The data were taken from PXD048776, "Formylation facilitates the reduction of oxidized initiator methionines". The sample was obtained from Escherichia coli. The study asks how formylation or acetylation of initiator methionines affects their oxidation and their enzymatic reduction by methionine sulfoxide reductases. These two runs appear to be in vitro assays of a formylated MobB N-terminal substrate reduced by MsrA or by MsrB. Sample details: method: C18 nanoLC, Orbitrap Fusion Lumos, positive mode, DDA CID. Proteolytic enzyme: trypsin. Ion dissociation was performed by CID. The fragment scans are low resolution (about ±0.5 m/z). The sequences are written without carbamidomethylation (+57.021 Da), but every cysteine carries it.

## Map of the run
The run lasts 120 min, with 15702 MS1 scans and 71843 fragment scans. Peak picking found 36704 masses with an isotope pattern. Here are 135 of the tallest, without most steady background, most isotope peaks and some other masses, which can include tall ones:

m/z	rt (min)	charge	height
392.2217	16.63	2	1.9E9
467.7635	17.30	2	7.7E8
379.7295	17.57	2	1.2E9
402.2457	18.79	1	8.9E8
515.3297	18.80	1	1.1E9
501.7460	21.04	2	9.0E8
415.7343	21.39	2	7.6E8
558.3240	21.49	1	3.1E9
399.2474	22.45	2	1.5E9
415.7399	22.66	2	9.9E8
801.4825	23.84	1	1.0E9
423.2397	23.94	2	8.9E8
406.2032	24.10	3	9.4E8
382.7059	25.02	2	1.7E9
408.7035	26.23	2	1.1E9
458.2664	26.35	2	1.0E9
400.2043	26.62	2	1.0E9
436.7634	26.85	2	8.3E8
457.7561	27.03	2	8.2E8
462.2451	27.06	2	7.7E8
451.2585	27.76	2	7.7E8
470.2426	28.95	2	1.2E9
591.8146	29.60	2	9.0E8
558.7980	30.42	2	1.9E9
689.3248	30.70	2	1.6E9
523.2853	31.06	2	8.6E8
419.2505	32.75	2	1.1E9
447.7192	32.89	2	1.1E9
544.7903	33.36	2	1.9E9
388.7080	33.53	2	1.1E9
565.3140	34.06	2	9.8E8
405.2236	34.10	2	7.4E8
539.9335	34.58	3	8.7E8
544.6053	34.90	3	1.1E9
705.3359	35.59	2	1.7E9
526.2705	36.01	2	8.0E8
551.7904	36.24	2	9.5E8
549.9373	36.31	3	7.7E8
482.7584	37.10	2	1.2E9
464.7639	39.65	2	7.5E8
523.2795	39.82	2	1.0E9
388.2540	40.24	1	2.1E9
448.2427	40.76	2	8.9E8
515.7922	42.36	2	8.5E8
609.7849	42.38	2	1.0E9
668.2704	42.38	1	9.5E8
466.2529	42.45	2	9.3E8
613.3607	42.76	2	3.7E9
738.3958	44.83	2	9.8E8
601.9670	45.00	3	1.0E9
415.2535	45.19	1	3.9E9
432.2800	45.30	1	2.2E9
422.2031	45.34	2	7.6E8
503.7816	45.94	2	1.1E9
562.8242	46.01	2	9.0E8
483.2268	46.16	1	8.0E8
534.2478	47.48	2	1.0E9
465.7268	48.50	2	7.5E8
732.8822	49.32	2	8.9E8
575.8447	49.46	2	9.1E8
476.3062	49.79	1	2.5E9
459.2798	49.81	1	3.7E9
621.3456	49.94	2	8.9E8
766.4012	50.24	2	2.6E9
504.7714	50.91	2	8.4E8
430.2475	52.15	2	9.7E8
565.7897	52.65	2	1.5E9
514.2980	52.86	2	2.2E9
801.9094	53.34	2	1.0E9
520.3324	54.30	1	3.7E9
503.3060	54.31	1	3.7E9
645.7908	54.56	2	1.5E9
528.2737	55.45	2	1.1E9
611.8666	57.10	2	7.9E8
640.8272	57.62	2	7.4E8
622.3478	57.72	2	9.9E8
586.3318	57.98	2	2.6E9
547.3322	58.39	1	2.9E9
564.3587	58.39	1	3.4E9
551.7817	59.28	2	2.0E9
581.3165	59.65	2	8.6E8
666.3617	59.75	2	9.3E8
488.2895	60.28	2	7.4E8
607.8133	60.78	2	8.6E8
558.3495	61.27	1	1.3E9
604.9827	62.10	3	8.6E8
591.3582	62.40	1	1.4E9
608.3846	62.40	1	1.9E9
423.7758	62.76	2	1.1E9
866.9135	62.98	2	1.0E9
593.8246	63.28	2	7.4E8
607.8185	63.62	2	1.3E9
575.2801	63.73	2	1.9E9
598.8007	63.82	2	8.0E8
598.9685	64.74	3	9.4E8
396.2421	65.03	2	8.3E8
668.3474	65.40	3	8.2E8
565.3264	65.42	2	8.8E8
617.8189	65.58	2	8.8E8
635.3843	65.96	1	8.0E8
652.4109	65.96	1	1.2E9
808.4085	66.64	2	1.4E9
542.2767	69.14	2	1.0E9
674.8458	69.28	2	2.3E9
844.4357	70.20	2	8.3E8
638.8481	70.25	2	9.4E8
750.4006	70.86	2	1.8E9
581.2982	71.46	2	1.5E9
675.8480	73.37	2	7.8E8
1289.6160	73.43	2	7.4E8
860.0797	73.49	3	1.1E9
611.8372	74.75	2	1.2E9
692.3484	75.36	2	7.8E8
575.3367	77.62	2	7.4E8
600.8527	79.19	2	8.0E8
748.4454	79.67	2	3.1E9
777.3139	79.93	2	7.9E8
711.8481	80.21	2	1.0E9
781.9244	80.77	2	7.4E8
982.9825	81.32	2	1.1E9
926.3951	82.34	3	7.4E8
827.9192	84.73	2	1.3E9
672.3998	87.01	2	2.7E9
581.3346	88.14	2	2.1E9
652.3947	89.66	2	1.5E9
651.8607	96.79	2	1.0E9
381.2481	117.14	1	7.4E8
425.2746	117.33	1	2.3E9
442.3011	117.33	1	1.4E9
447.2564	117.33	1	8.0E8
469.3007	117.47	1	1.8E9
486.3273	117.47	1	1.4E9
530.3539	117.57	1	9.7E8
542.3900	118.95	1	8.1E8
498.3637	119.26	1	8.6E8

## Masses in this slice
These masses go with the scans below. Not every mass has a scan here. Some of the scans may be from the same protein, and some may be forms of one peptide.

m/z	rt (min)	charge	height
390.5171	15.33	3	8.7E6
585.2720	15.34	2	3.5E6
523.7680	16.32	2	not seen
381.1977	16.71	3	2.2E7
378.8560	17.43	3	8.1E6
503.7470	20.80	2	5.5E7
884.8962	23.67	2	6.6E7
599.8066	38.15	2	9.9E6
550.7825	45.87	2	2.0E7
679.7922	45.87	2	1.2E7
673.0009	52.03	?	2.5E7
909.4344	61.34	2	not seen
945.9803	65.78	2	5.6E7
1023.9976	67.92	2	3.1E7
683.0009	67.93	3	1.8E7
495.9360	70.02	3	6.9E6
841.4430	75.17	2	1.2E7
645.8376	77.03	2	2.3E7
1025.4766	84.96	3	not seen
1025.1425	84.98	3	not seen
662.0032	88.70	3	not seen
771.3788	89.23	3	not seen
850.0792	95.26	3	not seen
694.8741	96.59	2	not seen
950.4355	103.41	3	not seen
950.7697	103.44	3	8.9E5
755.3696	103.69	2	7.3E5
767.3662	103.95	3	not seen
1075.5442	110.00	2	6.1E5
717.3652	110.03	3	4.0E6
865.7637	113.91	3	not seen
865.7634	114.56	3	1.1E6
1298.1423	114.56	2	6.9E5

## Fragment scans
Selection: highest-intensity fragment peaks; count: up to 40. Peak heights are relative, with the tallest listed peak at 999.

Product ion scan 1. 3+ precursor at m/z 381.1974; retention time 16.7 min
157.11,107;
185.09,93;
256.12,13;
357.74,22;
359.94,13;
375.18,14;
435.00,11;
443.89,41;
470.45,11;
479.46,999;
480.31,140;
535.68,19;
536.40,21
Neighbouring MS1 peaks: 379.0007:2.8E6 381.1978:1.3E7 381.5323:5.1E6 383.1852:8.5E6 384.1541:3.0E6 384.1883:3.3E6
Annotated peaks:
443.89 y8++
479.46 y9++
357.74 y10+++
185.09 b2
157.11 a2
Top hit: ALAQAM[Oxidation]HQAGK
Conf.: 80%
Competing matches: none of these [20%]

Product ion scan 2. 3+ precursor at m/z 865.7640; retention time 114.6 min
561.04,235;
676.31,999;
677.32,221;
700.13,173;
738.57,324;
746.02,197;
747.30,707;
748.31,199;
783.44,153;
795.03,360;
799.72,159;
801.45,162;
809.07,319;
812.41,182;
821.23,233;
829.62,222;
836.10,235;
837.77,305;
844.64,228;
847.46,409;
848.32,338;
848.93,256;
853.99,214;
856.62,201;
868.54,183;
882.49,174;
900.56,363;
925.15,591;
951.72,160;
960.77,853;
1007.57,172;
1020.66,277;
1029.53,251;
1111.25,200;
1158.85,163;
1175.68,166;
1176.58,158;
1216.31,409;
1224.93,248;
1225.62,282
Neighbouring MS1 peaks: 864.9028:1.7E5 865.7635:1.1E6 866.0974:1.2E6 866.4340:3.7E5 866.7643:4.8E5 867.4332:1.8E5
Annotated peaks:
676.31 y6
747.30 y7
1007.57 y9
801.45 b8
900.56 b9
1029.53 b10
738.57 b14++
795.03 b15++
868.54 b16++
925.15 b17++
960.77 b18++
1111.25 b21++
882.49 b9-H2O
951.72 b18-H2O++
1216.31 b23-H2O++
677.32 y6 isotope
748.31 y7 isotope
Top hit: LDIATGETVEFAEVLM[Oxidation]IAN[Deamidated]GEEVK
Conf.: 80%
Competing matches: none of these [20%]

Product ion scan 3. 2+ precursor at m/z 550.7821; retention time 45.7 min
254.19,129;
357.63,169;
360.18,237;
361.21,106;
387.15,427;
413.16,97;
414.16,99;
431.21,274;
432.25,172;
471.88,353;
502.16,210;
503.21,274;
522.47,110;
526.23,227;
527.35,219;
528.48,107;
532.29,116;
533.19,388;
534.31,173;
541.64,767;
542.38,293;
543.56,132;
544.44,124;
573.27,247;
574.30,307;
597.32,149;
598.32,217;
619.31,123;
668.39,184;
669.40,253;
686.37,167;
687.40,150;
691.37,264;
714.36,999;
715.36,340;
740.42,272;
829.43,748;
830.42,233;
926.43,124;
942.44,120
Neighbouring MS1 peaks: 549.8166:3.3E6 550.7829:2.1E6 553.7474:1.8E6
Annotated peaks:
714.36 y6
357.63 y6++
829.43 y7
942.44 y8
471.88 y8++
522.47 y9++
387.15 b4
926.43 b9
254.19 b3-H2O
541.64 p-H2O++
715.36 y6 isotope
830.42 y7 isotope
Top hit: GTIDPEEAIR
Conf.: 99%
Competing matches: -

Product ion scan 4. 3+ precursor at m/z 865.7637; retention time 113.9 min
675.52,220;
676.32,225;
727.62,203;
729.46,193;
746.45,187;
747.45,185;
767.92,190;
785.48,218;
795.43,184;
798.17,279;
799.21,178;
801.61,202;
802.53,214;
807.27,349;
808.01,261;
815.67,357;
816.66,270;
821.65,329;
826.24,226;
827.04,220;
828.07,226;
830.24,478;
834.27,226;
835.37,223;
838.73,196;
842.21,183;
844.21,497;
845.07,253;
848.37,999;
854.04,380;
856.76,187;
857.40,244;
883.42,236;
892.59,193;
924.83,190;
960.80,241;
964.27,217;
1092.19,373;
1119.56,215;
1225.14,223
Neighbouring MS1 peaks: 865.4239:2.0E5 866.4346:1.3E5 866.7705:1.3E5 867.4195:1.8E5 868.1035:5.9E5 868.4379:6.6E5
Annotated peaks: none
Top hit: unidentified

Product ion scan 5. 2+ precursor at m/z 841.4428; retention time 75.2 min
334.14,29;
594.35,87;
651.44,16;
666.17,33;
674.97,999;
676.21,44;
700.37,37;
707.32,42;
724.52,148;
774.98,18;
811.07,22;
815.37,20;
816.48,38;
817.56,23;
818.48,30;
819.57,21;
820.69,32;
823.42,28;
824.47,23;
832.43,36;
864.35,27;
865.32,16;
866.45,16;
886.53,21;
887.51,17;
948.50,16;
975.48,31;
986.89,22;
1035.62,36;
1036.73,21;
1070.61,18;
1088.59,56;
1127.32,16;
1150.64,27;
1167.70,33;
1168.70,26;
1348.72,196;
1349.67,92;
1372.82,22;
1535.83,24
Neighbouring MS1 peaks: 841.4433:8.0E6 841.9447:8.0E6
Annotated peaks:
594.35 y5
707.32 y6
1035.62 y9
1150.64 y10
1348.72 y12
674.97 y12++
724.52 y13++
334.14 b3
975.48 b9
1088.59 b10
1372.82 b13
1535.83 b14
1070.61 b10-H2O
832.43 p-H2O++
1036.73 y9 isotope
1349.67 y12 isotope
Top hit: SFVPTDSQIIGQVYK
Conf.: 99%
Competing matches: -

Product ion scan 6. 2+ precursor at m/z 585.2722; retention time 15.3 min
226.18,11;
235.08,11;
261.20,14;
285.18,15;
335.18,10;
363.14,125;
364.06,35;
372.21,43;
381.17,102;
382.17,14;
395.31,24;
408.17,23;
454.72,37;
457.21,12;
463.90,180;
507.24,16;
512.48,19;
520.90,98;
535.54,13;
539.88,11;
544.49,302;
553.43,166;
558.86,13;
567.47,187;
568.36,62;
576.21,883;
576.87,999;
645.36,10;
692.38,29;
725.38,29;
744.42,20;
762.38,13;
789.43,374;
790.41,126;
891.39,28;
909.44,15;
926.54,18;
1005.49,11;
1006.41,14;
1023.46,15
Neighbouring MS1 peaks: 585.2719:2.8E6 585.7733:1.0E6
Annotated peaks:
261.20 y2
408.17 y3
692.38 y6
789.43 y7
395.31 y7++
463.90 y8++
520.90 y9++
381.17 b3
762.38 b7
363.14 b3-H2O
891.39 b8-H2O
576.21 p-H2O++
382.17 b3 isotope
790.41 y7 isotope
Top hit: ENHPGQVM[Oxidation]NK
Conf.: 99%
Competing matches: -

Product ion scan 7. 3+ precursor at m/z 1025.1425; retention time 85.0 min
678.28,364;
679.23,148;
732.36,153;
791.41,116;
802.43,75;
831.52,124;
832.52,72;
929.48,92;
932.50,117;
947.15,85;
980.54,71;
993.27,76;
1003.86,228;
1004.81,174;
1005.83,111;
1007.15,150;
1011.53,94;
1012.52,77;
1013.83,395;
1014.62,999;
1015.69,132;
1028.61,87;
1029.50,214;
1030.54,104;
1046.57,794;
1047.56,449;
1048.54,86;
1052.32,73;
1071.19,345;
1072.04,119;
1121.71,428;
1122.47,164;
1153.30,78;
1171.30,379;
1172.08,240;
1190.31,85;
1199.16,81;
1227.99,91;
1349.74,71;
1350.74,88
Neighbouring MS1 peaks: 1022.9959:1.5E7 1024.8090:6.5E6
Annotated peaks:
678.28 y5
791.41 y6
1013.83 y17++
1071.19 y18++
1121.71 y19++
1171.30 y20++
1227.99 y21++
732.36 b6
831.52 b7
932.50 b8
1046.57 b9
1028.61 b9-H2O
1029.50 b9-NH3
679.23 y5 isotope
832.52 b7 isotope
1030.54 b9-NH3 isotope
1047.56 b9 isotope
Top hit: VQYDLIVTNPPYVDAEDM[Oxidation]SDLPNEYR with an M+1 precursor
Conf.: 90%
Competing matches: -

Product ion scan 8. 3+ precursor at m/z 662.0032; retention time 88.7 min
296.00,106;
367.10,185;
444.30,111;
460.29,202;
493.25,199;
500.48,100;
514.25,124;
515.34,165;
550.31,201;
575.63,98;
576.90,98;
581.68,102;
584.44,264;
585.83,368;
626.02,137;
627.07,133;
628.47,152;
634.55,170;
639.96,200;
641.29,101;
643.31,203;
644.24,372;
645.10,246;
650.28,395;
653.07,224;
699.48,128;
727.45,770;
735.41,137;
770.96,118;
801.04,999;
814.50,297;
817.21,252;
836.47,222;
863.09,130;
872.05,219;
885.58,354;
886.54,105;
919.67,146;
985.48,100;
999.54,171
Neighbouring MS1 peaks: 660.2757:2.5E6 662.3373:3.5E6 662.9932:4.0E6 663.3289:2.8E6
Annotated peaks:
444.30 y4
515.34 y5
628.47 y6
699.48 y7
814.50 y8
885.58 y9
999.54 y10
500.48 y10++
584.44 y12++
985.48 b9
493.25 b9++
550.31 b10++
585.83 b11++
643.31 b12++
770.96 b15++
863.09 b17++
919.67 b18++
576.90 b11-H2O++
817.21 b7 or y16++
886.54 y9 isotope
Top hit: NVHM[Oxidation]GFDPANADALAALLK
Conf.: 99%
Competing matches: -

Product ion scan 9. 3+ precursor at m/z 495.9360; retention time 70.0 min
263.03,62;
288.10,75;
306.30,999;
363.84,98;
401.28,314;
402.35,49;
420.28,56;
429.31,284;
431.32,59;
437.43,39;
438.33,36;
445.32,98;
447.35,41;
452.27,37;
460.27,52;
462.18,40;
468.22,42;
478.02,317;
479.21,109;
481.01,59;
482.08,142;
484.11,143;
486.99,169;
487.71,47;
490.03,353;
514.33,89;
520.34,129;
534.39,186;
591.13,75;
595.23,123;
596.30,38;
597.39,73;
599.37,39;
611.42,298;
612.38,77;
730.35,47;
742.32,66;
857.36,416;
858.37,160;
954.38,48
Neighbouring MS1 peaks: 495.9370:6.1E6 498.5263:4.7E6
Annotated peaks:
288.10 y2
401.28 y3
514.33 y4
611.42 y5
306.30 y5++
363.84 y6++
437.43 y7++
484.11 b4
486.99 b8++
595.23 b5-H2O
742.32 b6-H2O
857.36 b7-H2O
429.31 b7-H2O++
954.38 b8-H2O
534.39 b9-H2O++
478.02 b8-H2O++ or b8-NH3++
490.03 p-H2O+++
402.35 y3 isotope
612.38 y5 isotope
858.37 b7-H2O isotope
Top hit: EEKPEFDPILLR
Conf.: 99%
Competing matches: -

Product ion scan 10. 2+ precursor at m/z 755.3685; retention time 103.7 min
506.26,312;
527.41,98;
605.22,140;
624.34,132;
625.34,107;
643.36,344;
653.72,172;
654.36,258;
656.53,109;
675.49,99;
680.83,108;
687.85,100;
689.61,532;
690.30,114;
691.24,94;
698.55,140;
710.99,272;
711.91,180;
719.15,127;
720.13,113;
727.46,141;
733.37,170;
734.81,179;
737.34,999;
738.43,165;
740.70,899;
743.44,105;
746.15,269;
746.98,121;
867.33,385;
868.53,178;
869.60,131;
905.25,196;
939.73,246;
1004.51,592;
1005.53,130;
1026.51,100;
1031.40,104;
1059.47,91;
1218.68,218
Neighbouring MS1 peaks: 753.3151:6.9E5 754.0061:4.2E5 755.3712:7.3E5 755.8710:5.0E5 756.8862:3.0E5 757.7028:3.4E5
Annotated peaks:
506.26 y5
605.22 y6
867.33 y8
643.36 b6
1004.51 b9
1218.68 b11
1005.53 b9 isotope
Top hit: EDLTALDFVTIDSA
Conf.: 80%
Competing matches: none of these [20%]

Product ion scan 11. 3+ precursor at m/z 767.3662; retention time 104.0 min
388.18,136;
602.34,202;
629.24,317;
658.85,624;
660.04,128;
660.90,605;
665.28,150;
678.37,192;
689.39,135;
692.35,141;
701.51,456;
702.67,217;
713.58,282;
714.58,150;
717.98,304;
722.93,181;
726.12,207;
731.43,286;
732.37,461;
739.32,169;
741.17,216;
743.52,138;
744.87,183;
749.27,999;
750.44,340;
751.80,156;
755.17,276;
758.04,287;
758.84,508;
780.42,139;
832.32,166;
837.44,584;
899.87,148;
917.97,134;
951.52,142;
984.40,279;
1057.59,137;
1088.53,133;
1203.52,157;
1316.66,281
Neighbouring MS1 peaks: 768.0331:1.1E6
Annotated peaks:
388.18 y4
665.28 y6
780.42 y7
837.44 y8
984.40 y9
1203.52 b13
1316.66 b14
658.85 b14++
732.37 b15++
899.87 b18++
751.80 b16-H2O++
602.34 b13++ or b7-H2O
Top hit: FAGTEGGNAIADVLFGDYNPSGK
Conf.: 90%
Competing matches: -

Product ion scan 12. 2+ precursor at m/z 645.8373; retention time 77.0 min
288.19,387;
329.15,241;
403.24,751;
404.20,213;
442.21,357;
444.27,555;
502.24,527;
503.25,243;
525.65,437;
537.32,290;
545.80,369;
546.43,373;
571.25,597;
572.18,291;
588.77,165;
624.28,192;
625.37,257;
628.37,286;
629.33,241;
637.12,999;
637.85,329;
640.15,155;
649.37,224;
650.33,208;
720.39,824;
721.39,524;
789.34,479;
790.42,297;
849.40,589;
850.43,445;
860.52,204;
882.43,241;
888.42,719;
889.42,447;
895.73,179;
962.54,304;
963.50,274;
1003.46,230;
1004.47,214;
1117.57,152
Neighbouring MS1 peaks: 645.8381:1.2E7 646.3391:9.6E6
Annotated peaks:
288.19 y2
403.24 y3
502.24 y4
649.37 y5
720.39 y6
849.40 y7
962.54 y8
545.80 y9++
329.15 b3
442.21 b4
571.25 b5
789.34 b7
888.42 b8
1003.46 b9
624.28 b6-H2O
637.12 p-H2O++
404.20 y3 isotope
572.18 b5 isotope
790.42 b7 isotope
889.42 b8 isotope
Top hit: AEQLEAFVDLR
Conf.: 99%
Competing matches: -

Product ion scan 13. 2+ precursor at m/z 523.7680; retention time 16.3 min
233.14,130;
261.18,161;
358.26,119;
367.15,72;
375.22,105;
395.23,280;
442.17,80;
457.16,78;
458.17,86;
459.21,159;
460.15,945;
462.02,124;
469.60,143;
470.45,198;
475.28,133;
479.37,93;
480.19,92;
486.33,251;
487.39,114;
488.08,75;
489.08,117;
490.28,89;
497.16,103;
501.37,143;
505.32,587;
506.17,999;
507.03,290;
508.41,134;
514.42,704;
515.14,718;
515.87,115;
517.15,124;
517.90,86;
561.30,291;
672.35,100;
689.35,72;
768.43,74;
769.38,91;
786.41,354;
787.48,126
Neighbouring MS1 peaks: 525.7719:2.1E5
Annotated peaks:
358.26 y3
486.33 y4
672.35 y6
786.41 y7
475.28 y8++
375.22 b3
561.30 b5
689.35 b6
233.14 a2
261.18 b2 or y2
769.38 b7-NH3 or y7-NH3
515.14 p-H2O++
787.48 y7 isotope
Top hit: PYNADKPNK
Conf.: 99%
Competing matches: -

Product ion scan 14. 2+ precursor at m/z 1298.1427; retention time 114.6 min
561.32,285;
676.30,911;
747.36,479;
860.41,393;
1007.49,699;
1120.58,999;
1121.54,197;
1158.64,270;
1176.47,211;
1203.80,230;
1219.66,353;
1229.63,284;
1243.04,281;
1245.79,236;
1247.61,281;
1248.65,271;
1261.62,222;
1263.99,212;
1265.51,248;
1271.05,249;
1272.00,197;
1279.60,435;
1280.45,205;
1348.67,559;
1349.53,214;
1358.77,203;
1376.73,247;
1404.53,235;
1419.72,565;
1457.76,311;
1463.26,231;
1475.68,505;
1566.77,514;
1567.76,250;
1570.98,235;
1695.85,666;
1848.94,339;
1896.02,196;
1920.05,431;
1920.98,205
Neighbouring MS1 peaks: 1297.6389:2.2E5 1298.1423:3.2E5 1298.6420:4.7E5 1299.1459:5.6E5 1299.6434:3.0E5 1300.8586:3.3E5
Annotated peaks:
561.32 y5
676.30 y6
747.36 y7
860.41 y8
1007.49 y9
1120.58 y10
1219.66 y11
1348.67 y12
1419.72 y13
1566.77 y14
1695.85 y15
1896.02 y17
1176.47 b11
1247.61 b12
1376.73 b13
1475.68 b14
1848.94 b17
1920.05 b18
1158.64 b11-H2O
1229.63 b12-H2O
1358.77 b13-H2O
1457.76 b14-H2O
1121.54 y10 isotope
1248.65 b12 isotope
1349.53 y12 isotope
1567.76 y14 isotope
1920.98 b18 isotope
Top hit: LDIATGETVEFAEVLM[Oxidation]IAN[Deamidated]GEEVK
Conf.: 95%
Competing matches: -

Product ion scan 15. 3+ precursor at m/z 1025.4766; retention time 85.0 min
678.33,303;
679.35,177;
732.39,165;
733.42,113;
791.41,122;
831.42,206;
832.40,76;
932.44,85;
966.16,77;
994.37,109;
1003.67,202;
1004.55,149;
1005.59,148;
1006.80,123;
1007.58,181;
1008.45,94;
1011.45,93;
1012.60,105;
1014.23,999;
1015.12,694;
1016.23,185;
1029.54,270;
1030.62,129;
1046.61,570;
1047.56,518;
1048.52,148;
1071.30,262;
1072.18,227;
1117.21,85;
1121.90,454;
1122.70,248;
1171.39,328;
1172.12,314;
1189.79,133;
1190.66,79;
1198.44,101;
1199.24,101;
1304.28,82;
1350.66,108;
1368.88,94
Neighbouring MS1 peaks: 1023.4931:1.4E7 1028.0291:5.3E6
Annotated peaks:
678.33 y5
791.41 y6
1014.23 y17++
1071.30 y18++
1121.90 y19++
1171.39 y20++
732.39 b6
831.42 b7
932.44 b8
1046.61 b9
1029.54 b9-NH3
679.35 y5 isotope
832.40 b7 isotope
1030.62 b9-NH3 isotope
Top hit: VQYDLIVTNPPYVDAEDM[Oxidation]SDLPNEYR with an M+2 precursor
Conf.: 30%
Competing matches: VQYDLIVTN[Deamidated]PPYVDAEDM[Oxidation]SDLPNEYR with an M+1 precursor [20%]; VQYDLIVTNPPYVDAEDM[Oxidation]SDLPN[Deamidated]EYR with an M+1 precursor [10%]; none of these [40%]
A deamidated peptide is hard to tell from a heavier isotope of the unmodified one.

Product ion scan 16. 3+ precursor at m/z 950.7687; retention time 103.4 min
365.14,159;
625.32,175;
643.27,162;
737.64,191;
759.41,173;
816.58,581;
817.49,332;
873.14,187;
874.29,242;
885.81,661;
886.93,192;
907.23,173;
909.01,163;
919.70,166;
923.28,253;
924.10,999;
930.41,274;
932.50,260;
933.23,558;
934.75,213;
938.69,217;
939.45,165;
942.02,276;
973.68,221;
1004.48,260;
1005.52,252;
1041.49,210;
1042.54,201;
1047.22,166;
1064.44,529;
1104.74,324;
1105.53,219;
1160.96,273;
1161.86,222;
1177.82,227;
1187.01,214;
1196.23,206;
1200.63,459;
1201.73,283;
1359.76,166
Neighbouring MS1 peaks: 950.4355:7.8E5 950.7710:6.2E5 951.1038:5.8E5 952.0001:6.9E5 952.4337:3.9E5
Annotated peaks:
365.14 y3
1041.49 y9
816.58 y15++
873.14 y16++
923.28 y17++
1160.96 y21++
1196.23 y22++
643.27 b6
1004.48 b9
625.32 b6-H2O
1200.63 b11-H2O
737.64 b14-H2O++
1201.73 b11-H2O isotope
Top hit: EDLTALDFVTIDSASTEDM[Oxidation]DDALFAK with an M+1 precursor
Conf.: 90%
Competing matches: -

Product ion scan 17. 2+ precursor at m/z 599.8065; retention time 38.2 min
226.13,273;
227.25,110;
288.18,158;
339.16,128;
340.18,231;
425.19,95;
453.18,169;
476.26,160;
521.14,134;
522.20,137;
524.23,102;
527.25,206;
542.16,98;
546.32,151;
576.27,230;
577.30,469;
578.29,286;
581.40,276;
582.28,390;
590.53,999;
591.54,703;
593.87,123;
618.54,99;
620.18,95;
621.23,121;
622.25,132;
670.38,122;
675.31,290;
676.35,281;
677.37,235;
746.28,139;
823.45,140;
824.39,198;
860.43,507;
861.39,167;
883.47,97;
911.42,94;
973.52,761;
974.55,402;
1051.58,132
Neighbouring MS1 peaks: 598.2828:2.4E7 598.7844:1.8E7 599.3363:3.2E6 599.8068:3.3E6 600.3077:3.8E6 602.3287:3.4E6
Annotated peaks:
288.18 y2
546.32 y4
675.31 y5
746.28 y6
860.43 y7
973.52 y8
226.13 b2
339.16 b3
453.18 b4
524.23 b5
911.42 b8
425.19 a4
590.53 p-H2O++
861.39 y7 isotope
974.55 y8 isotope
Top hit: PQINAEEEIR
Conf.: 99%
Competing matches: -

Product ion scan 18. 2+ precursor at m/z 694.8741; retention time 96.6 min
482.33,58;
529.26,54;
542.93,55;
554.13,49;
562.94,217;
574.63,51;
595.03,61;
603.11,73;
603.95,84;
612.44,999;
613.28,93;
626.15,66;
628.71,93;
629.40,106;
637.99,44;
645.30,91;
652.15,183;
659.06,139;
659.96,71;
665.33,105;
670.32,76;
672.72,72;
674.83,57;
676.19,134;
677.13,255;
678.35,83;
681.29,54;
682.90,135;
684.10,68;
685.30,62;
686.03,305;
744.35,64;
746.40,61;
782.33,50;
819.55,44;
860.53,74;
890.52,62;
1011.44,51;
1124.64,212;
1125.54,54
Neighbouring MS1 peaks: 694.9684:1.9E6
Annotated peaks:
645.30 y6
746.40 y7
860.53 y8
529.26 b6
744.35 b8
1011.44 b11
1124.64 b12
626.15 b7-NH3
686.03 p-H2O++
1125.54 b12 isotope
Top hit: SVAEAANTPVALVF
Conf.: 90%
Competing matches: -

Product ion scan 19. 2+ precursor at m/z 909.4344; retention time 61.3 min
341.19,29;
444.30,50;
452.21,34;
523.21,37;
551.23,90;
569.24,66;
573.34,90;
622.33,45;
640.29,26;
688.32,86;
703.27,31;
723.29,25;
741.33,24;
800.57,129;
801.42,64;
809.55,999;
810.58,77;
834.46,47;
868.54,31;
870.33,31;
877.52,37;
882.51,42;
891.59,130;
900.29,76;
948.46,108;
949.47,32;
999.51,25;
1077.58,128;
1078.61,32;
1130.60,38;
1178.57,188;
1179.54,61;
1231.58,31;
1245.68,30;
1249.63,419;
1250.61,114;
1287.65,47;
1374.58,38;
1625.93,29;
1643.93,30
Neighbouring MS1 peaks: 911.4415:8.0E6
Annotated peaks:
444.30 y4
573.34 y5
688.32 y6
801.42 y7
948.46 y8
1077.58 y9
1178.57 y10
1249.63 y11
703.27 y13++
809.55 y15++
569.24 b6
640.29 b7
741.33 b8
870.33 b9
1130.60 b11
1245.68 b12
1374.58 b13
1643.93 b16
1231.58 y11-H2O
800.57 y15-H2O++
452.21 b5-H2O
551.23 b6-H2O
622.33 b7-H2O
723.29 b8-H2O
999.51 b10-H2O
949.47 y8 isotope
1078.61 y9 isotope
1179.54 y10 isotope
1250.61 y11 isotope
Top hit: EAPDGVATEM[Oxidation]LDEGLVR
Conf.: 99%
Competing matches: -

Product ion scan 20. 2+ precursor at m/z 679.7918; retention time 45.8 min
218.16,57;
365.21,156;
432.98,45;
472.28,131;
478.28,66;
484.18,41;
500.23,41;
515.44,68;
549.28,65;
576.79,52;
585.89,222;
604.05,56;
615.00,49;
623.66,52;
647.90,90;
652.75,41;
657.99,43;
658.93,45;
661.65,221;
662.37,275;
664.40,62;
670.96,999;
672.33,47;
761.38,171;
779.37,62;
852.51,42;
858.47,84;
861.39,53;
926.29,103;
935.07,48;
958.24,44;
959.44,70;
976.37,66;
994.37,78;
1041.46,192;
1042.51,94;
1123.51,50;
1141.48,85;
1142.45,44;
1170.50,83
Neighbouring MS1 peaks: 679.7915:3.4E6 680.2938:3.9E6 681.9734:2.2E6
Annotated peaks:
218.16 y2
365.21 y3
478.28 y4
549.28 y5
664.40 y6
779.37 y7
926.29 y8
1041.46 y9
1170.50 y10
585.89 y10++
994.37 b9
1141.48 b10
761.38 y7-H2O
576.79 y10-H2O++
976.37 b9-H2O
1123.51 b10-H2O
670.96 p-H2O++
1042.51 y9 isotope
1142.45 b10 isotope
Top hit: STEDM[Oxidation]DDALFAK
Conf.: 99%
Competing matches: -

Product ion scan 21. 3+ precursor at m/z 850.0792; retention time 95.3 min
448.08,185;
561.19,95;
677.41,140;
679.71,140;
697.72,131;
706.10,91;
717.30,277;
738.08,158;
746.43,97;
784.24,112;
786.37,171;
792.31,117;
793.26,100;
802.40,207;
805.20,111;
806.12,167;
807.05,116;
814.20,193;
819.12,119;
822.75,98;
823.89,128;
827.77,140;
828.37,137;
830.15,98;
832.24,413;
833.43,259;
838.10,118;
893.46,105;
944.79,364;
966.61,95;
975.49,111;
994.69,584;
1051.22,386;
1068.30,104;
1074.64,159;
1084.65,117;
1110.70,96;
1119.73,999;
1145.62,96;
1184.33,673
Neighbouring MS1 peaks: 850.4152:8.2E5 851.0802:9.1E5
Annotated peaks:
448.08 y3
561.19 y4
717.30 y6
832.24 y7
1074.64 y9
975.49 b9
1145.62 b11
738.08 b14++
802.40 b15++
994.69 b19++
1051.22 b20++
1119.73 b21++
1184.33 b22++
1110.70 b21-H2O++
944.79 b18++ or y17++
833.43 y7 isotope
Top hit: ILLSSM[Oxidation]PGCAVTEVEIDGVLHEY
Conf.: 90%
Competing matches: -

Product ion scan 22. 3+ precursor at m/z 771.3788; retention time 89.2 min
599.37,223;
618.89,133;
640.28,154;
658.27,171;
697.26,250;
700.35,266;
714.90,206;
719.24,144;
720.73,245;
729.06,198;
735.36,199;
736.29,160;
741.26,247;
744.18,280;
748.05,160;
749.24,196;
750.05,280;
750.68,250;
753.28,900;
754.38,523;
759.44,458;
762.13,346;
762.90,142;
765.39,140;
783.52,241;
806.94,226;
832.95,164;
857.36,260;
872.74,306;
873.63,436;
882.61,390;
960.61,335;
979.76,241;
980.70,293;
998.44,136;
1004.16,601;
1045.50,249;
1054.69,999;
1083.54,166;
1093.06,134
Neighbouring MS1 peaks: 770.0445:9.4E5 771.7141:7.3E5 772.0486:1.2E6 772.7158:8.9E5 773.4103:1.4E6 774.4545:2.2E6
Annotated peaks:
599.37 y5
700.35 y6
783.52 y15++
832.95 y16++
882.61 y17++
960.61 y19++
1004.16 y20++
1054.69 y21++
714.90 b15++
750.68 b16++
806.94 b17++
857.36 b18++
1083.54 b22++
Top hit: GM[Oxidation]TSGVVVGTDHAAEAITGFFTK
Conf.: 99%
Competing matches: -

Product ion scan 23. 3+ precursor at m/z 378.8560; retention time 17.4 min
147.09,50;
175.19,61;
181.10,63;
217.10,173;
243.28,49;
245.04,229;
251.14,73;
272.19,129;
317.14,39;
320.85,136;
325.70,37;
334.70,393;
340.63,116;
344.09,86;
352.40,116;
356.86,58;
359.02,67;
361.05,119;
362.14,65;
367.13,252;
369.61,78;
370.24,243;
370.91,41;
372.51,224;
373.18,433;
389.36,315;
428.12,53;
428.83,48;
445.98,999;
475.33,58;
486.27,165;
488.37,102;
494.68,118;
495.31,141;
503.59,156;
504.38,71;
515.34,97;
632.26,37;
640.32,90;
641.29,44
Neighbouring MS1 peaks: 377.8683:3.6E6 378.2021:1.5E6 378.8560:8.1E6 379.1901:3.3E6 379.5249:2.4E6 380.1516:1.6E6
Annotated peaks:
147.09 y1
640.32 y5
320.85 y5++
389.36 y6++
445.98 y7++
340.63 y8+++
245.04 b2
495.31 b4
632.26 b5
494.68 b8++
217.10 a2
373.18 p-H2O+++
641.29 y5 isotope
Top hit: DELHHQVEK
Conf.: 99%
Competing matches: -

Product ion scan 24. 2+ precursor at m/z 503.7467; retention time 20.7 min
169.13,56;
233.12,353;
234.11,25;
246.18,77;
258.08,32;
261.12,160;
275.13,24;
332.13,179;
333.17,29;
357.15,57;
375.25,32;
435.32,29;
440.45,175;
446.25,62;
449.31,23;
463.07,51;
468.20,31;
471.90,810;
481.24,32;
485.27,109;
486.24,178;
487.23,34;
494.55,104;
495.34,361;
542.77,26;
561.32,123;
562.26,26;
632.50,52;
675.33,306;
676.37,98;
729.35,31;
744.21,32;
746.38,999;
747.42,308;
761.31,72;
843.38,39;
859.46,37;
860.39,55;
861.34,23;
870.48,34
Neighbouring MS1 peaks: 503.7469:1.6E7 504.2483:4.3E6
Annotated peaks:
246.18 y2
375.25 y3
561.32 y5
675.33 y6
746.38 y7
859.46 y8
261.12 b2
332.13 b3
446.25 b4
761.31 b7
860.39 b8
357.15 y3-H2O
729.35 y7-NH3
485.27 b5-H2O
744.21 b7-NH3
843.38 b8-NH3
233.12 a2
486.24 b5-NH3 or y4-H2O
494.55 p-H2O++
562.26 y5 isotope
676.37 y6 isotope
747.42 y7 isotope
861.34 b8 isotope
Top hit: M[Oxidation]IANGEEVK
Conf.: 99%
Competing matches: -

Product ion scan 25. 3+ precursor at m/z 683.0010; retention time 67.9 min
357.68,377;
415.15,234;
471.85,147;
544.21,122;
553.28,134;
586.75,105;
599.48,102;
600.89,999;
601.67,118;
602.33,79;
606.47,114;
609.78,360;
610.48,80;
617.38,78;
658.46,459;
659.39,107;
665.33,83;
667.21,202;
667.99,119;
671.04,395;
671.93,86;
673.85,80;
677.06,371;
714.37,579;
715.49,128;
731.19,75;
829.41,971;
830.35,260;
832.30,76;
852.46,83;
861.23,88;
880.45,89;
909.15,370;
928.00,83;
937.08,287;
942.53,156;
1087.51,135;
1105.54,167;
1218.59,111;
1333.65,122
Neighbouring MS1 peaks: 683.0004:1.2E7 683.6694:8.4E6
Relative to scan 3, the neutral mass is about 946.43 Da heavier. The peaks in common include that scan's y6, y6++, y7, y8 and y8++. Shifted by that mass: that scan's b4 to 1333.65 (b12 here).
Annotated peaks:
617.38 y5
714.37 y6
357.68 y6++
829.41 y7
415.15 y7++
942.53 y8
471.85 y8++
861.23 y15++
602.33 b5
731.19 b6
832.30 b7
1105.54 b10
553.28 b10++
1218.59 b11
609.78 b11++
1333.65 b12
667.21 b12++
880.45 b16++
937.08 b17++
852.46 y15-H2O++
909.15 y16-H2O++
1087.51 b10-H2O
544.21 b10-H2O++
600.89 b11-H2O++
658.46 b12-H2O++
928.00 b17-H2O++
599.48 y11-H2O++ or y5-H2O
677.06 p-H2O+++
715.49 y6 isotope
830.35 y7 isotope
Top hit: LVIEM[Oxidation]ETN[Deamidated]GTIDPEEAIR
Conf.: 85%
Competing matches: none of these [15%]

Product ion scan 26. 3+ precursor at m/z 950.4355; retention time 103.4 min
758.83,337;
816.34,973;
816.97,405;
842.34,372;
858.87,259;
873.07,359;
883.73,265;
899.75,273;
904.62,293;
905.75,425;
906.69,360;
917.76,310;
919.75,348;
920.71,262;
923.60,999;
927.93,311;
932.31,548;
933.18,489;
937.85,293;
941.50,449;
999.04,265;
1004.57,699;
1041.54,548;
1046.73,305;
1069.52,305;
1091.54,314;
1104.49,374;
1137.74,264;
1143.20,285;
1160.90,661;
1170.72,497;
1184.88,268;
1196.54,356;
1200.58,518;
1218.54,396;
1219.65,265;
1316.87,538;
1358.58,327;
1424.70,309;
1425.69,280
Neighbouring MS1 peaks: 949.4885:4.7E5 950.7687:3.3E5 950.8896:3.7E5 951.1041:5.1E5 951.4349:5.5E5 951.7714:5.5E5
Annotated peaks:
1041.54 y9
1170.72 y10
1358.58 y12
758.83 y14++
816.34 y15++
873.07 y16++
923.60 y17++
1046.73 y19++
1160.90 y21++
1196.54 y22++
1004.57 b9
1218.54 b11
1316.87 b24++
1219.65 b11 isotope
Top hit: EDLTALDFVTIDSASTEDM[Oxidation]DDALFAK
Conf.: 90%
Competing matches: -

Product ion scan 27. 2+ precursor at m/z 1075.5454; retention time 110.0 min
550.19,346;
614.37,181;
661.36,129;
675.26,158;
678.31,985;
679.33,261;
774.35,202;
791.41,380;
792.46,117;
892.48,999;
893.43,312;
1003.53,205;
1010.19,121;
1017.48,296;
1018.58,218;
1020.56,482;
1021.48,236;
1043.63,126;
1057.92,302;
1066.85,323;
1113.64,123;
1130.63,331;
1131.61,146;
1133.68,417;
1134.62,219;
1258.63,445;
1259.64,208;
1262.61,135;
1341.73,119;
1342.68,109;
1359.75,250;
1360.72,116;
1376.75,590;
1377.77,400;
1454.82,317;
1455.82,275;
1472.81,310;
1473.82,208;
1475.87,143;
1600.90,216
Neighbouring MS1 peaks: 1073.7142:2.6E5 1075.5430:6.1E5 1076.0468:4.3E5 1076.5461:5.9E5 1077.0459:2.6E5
Annotated peaks:
550.19 y4
678.31 y5
791.41 y6
892.48 y7
1020.56 y8
1133.68 y9
1262.61 y10
1376.75 y11
1475.87 y12
675.26 b6
774.35 b7
1017.48 b9
1130.63 b10
1258.63 b11
1359.75 b12
1472.81 b13
1600.90 b14
661.36 y5-NH3
1003.53 y8-NH3
1010.19 y17-H2O++
1113.64 b10-NH3
1341.73 b12-H2O
1454.82 b13-H2O
1066.85 p-H2O++
679.33 y5 isotope
792.46 y6 isotope
893.43 y7 isotope
1018.58 b9 isotope
1021.48 y8 isotope
1131.61 b10 isotope
1134.62 y9 isotope
1259.64 b11 isotope
1360.72 b12 isotope
1377.77 y11 isotope
1473.82 b13 isotope
Top hit: IFVDEAVNELQTIQDM[Oxidation]LR
Conf.: 99%
Competing matches: -

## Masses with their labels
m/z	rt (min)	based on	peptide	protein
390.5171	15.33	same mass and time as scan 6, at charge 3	ENHPGQVM[Oxidation]NK	trmJ
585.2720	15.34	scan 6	ENHPGQVM[Oxidation]NK	trmJ
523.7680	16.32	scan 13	PYNADKPNK	bglX
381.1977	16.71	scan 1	ALAQAM[Oxidation]HQAGK (uncertain)	elbB, if the peptide is right
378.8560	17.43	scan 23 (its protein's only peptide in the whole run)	DELHHQVEK	sad (rests on one peptide)
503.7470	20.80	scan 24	M[Oxidation]IANGEEVK	rplU
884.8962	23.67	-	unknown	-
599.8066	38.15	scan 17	PQINAEEEIR	nadE
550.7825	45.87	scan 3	GTIDPEEAIR	rpoA
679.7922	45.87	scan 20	STEDM[Oxidation]DDALFAK	rnb
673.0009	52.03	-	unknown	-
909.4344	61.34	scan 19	EAPDGVATEM[Oxidation]LDEGLVR	rnb
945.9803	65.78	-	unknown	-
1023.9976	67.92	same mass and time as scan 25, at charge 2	LVIEM[Oxidation]ETN[Deamidated]GTIDPEEAIR	rpoA
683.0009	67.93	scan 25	LVIEM[Oxidation]ETN[Deamidated]GTIDPEEAIR	rpoA
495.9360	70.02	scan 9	EEKPEFDPILLR	rpoA
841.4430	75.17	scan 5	SFVPTDSQIIGQVYK	yjeI
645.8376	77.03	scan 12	AEQLEAFVDLR	rpoA
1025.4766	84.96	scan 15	VQYDLIVTNPPYVDAEDM[Oxidation]SDLPNEYR with an M+2 precursor (only a guess)	prmB, if the peptide is right
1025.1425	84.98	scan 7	VQYDLIVTNPPYVDAEDM[Oxidation]SDLPNEYR with an M+1 precursor	prmB
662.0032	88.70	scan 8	NVHM[Oxidation]GFDPANADALAALLK	rnb
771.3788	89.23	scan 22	GM[Oxidation]TSGVVVGTDHAAEAITGFFTK	nadE
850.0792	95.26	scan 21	ILLSSM[Oxidation]PGCAVTEVEIDGVLHEY	rpoA
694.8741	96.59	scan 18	SVAEAANTPVALVF	trmJ
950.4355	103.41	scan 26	EDLTALDFVTIDSASTEDM[Oxidation]DDALFAK	rnb
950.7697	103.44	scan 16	EDLTALDFVTIDSASTEDM[Oxidation]DDALFAK with an M+1 precursor	rnb
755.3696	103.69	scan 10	EDLTALDFVTIDSA (uncertain)	rnb, if the peptide is right
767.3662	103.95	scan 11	FAGTEGGNAIADVLFGDYNPSGK	bglX
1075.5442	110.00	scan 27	IFVDEAVNELQTIQDM[Oxidation]LR	prmB
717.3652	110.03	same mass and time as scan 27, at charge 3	IFVDEAVNELQTIQDM[Oxidation]LR	prmB
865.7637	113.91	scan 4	unknown	-
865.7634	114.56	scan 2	LDIATGETVEFAEVLM[Oxidation]IAN[Deamidated]GEEVK (uncertain)	rplU, if the peptide is right
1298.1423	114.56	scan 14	LDIATGETVEFAEVLM[Oxidation]IAN[Deamidated]GEEVK	rplU

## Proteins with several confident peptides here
- Scans 3, 9, 12, 21 and 25: 5 peptides of DNA-directed RNA polymerase subunit alpha (rpoA, P0A7Z6). These scans cover residues 46-68, 201-218, 225-235 and 244-255 of its 329 residues.
- Scans 6 and 18: 2 peptides of tRNA (cytidine/uridine-2'-O-)-methyltransferase TrmJ (trmJ, Q8XA83). These scans cover residues 100-113 and 202-211 of its 245 residues.
- Scans 7 and 27: 2 peptides of Ribosomal protein uL3 glutamine methyltransferase (prmB, P39199). These scans cover residues 4-21 and 199-224 of its 310 residues. Scan 15 may belong here too.
- Scans 8, 16, 19, 20 and 26: 4 peptides of Exoribonuclease 2 (rnb, P30850). These scans cover residues 173-215 and 414-432 of its 644 residues. Scan 10 may belong here too.
- Scans 11 and 13: 2 peptides of Periplasmic beta-glucosidase (bglX, P33363). These scans cover residues 572-594 and 618-626 of its 765 residues.
- Scans 14 and 24: 2 peptides of Large ribosomal subunit protein bL21 (rplU, P0AG49). These scans cover residues 25-48 of its 103 residues. Scan 2 may belong here too.
- Scans 17 and 22: 2 peptides of NH(3)-dependent NAD(+) synthetase (nadE, P18843). These scans cover residues 15-24 and 151-173 of its 275 residues.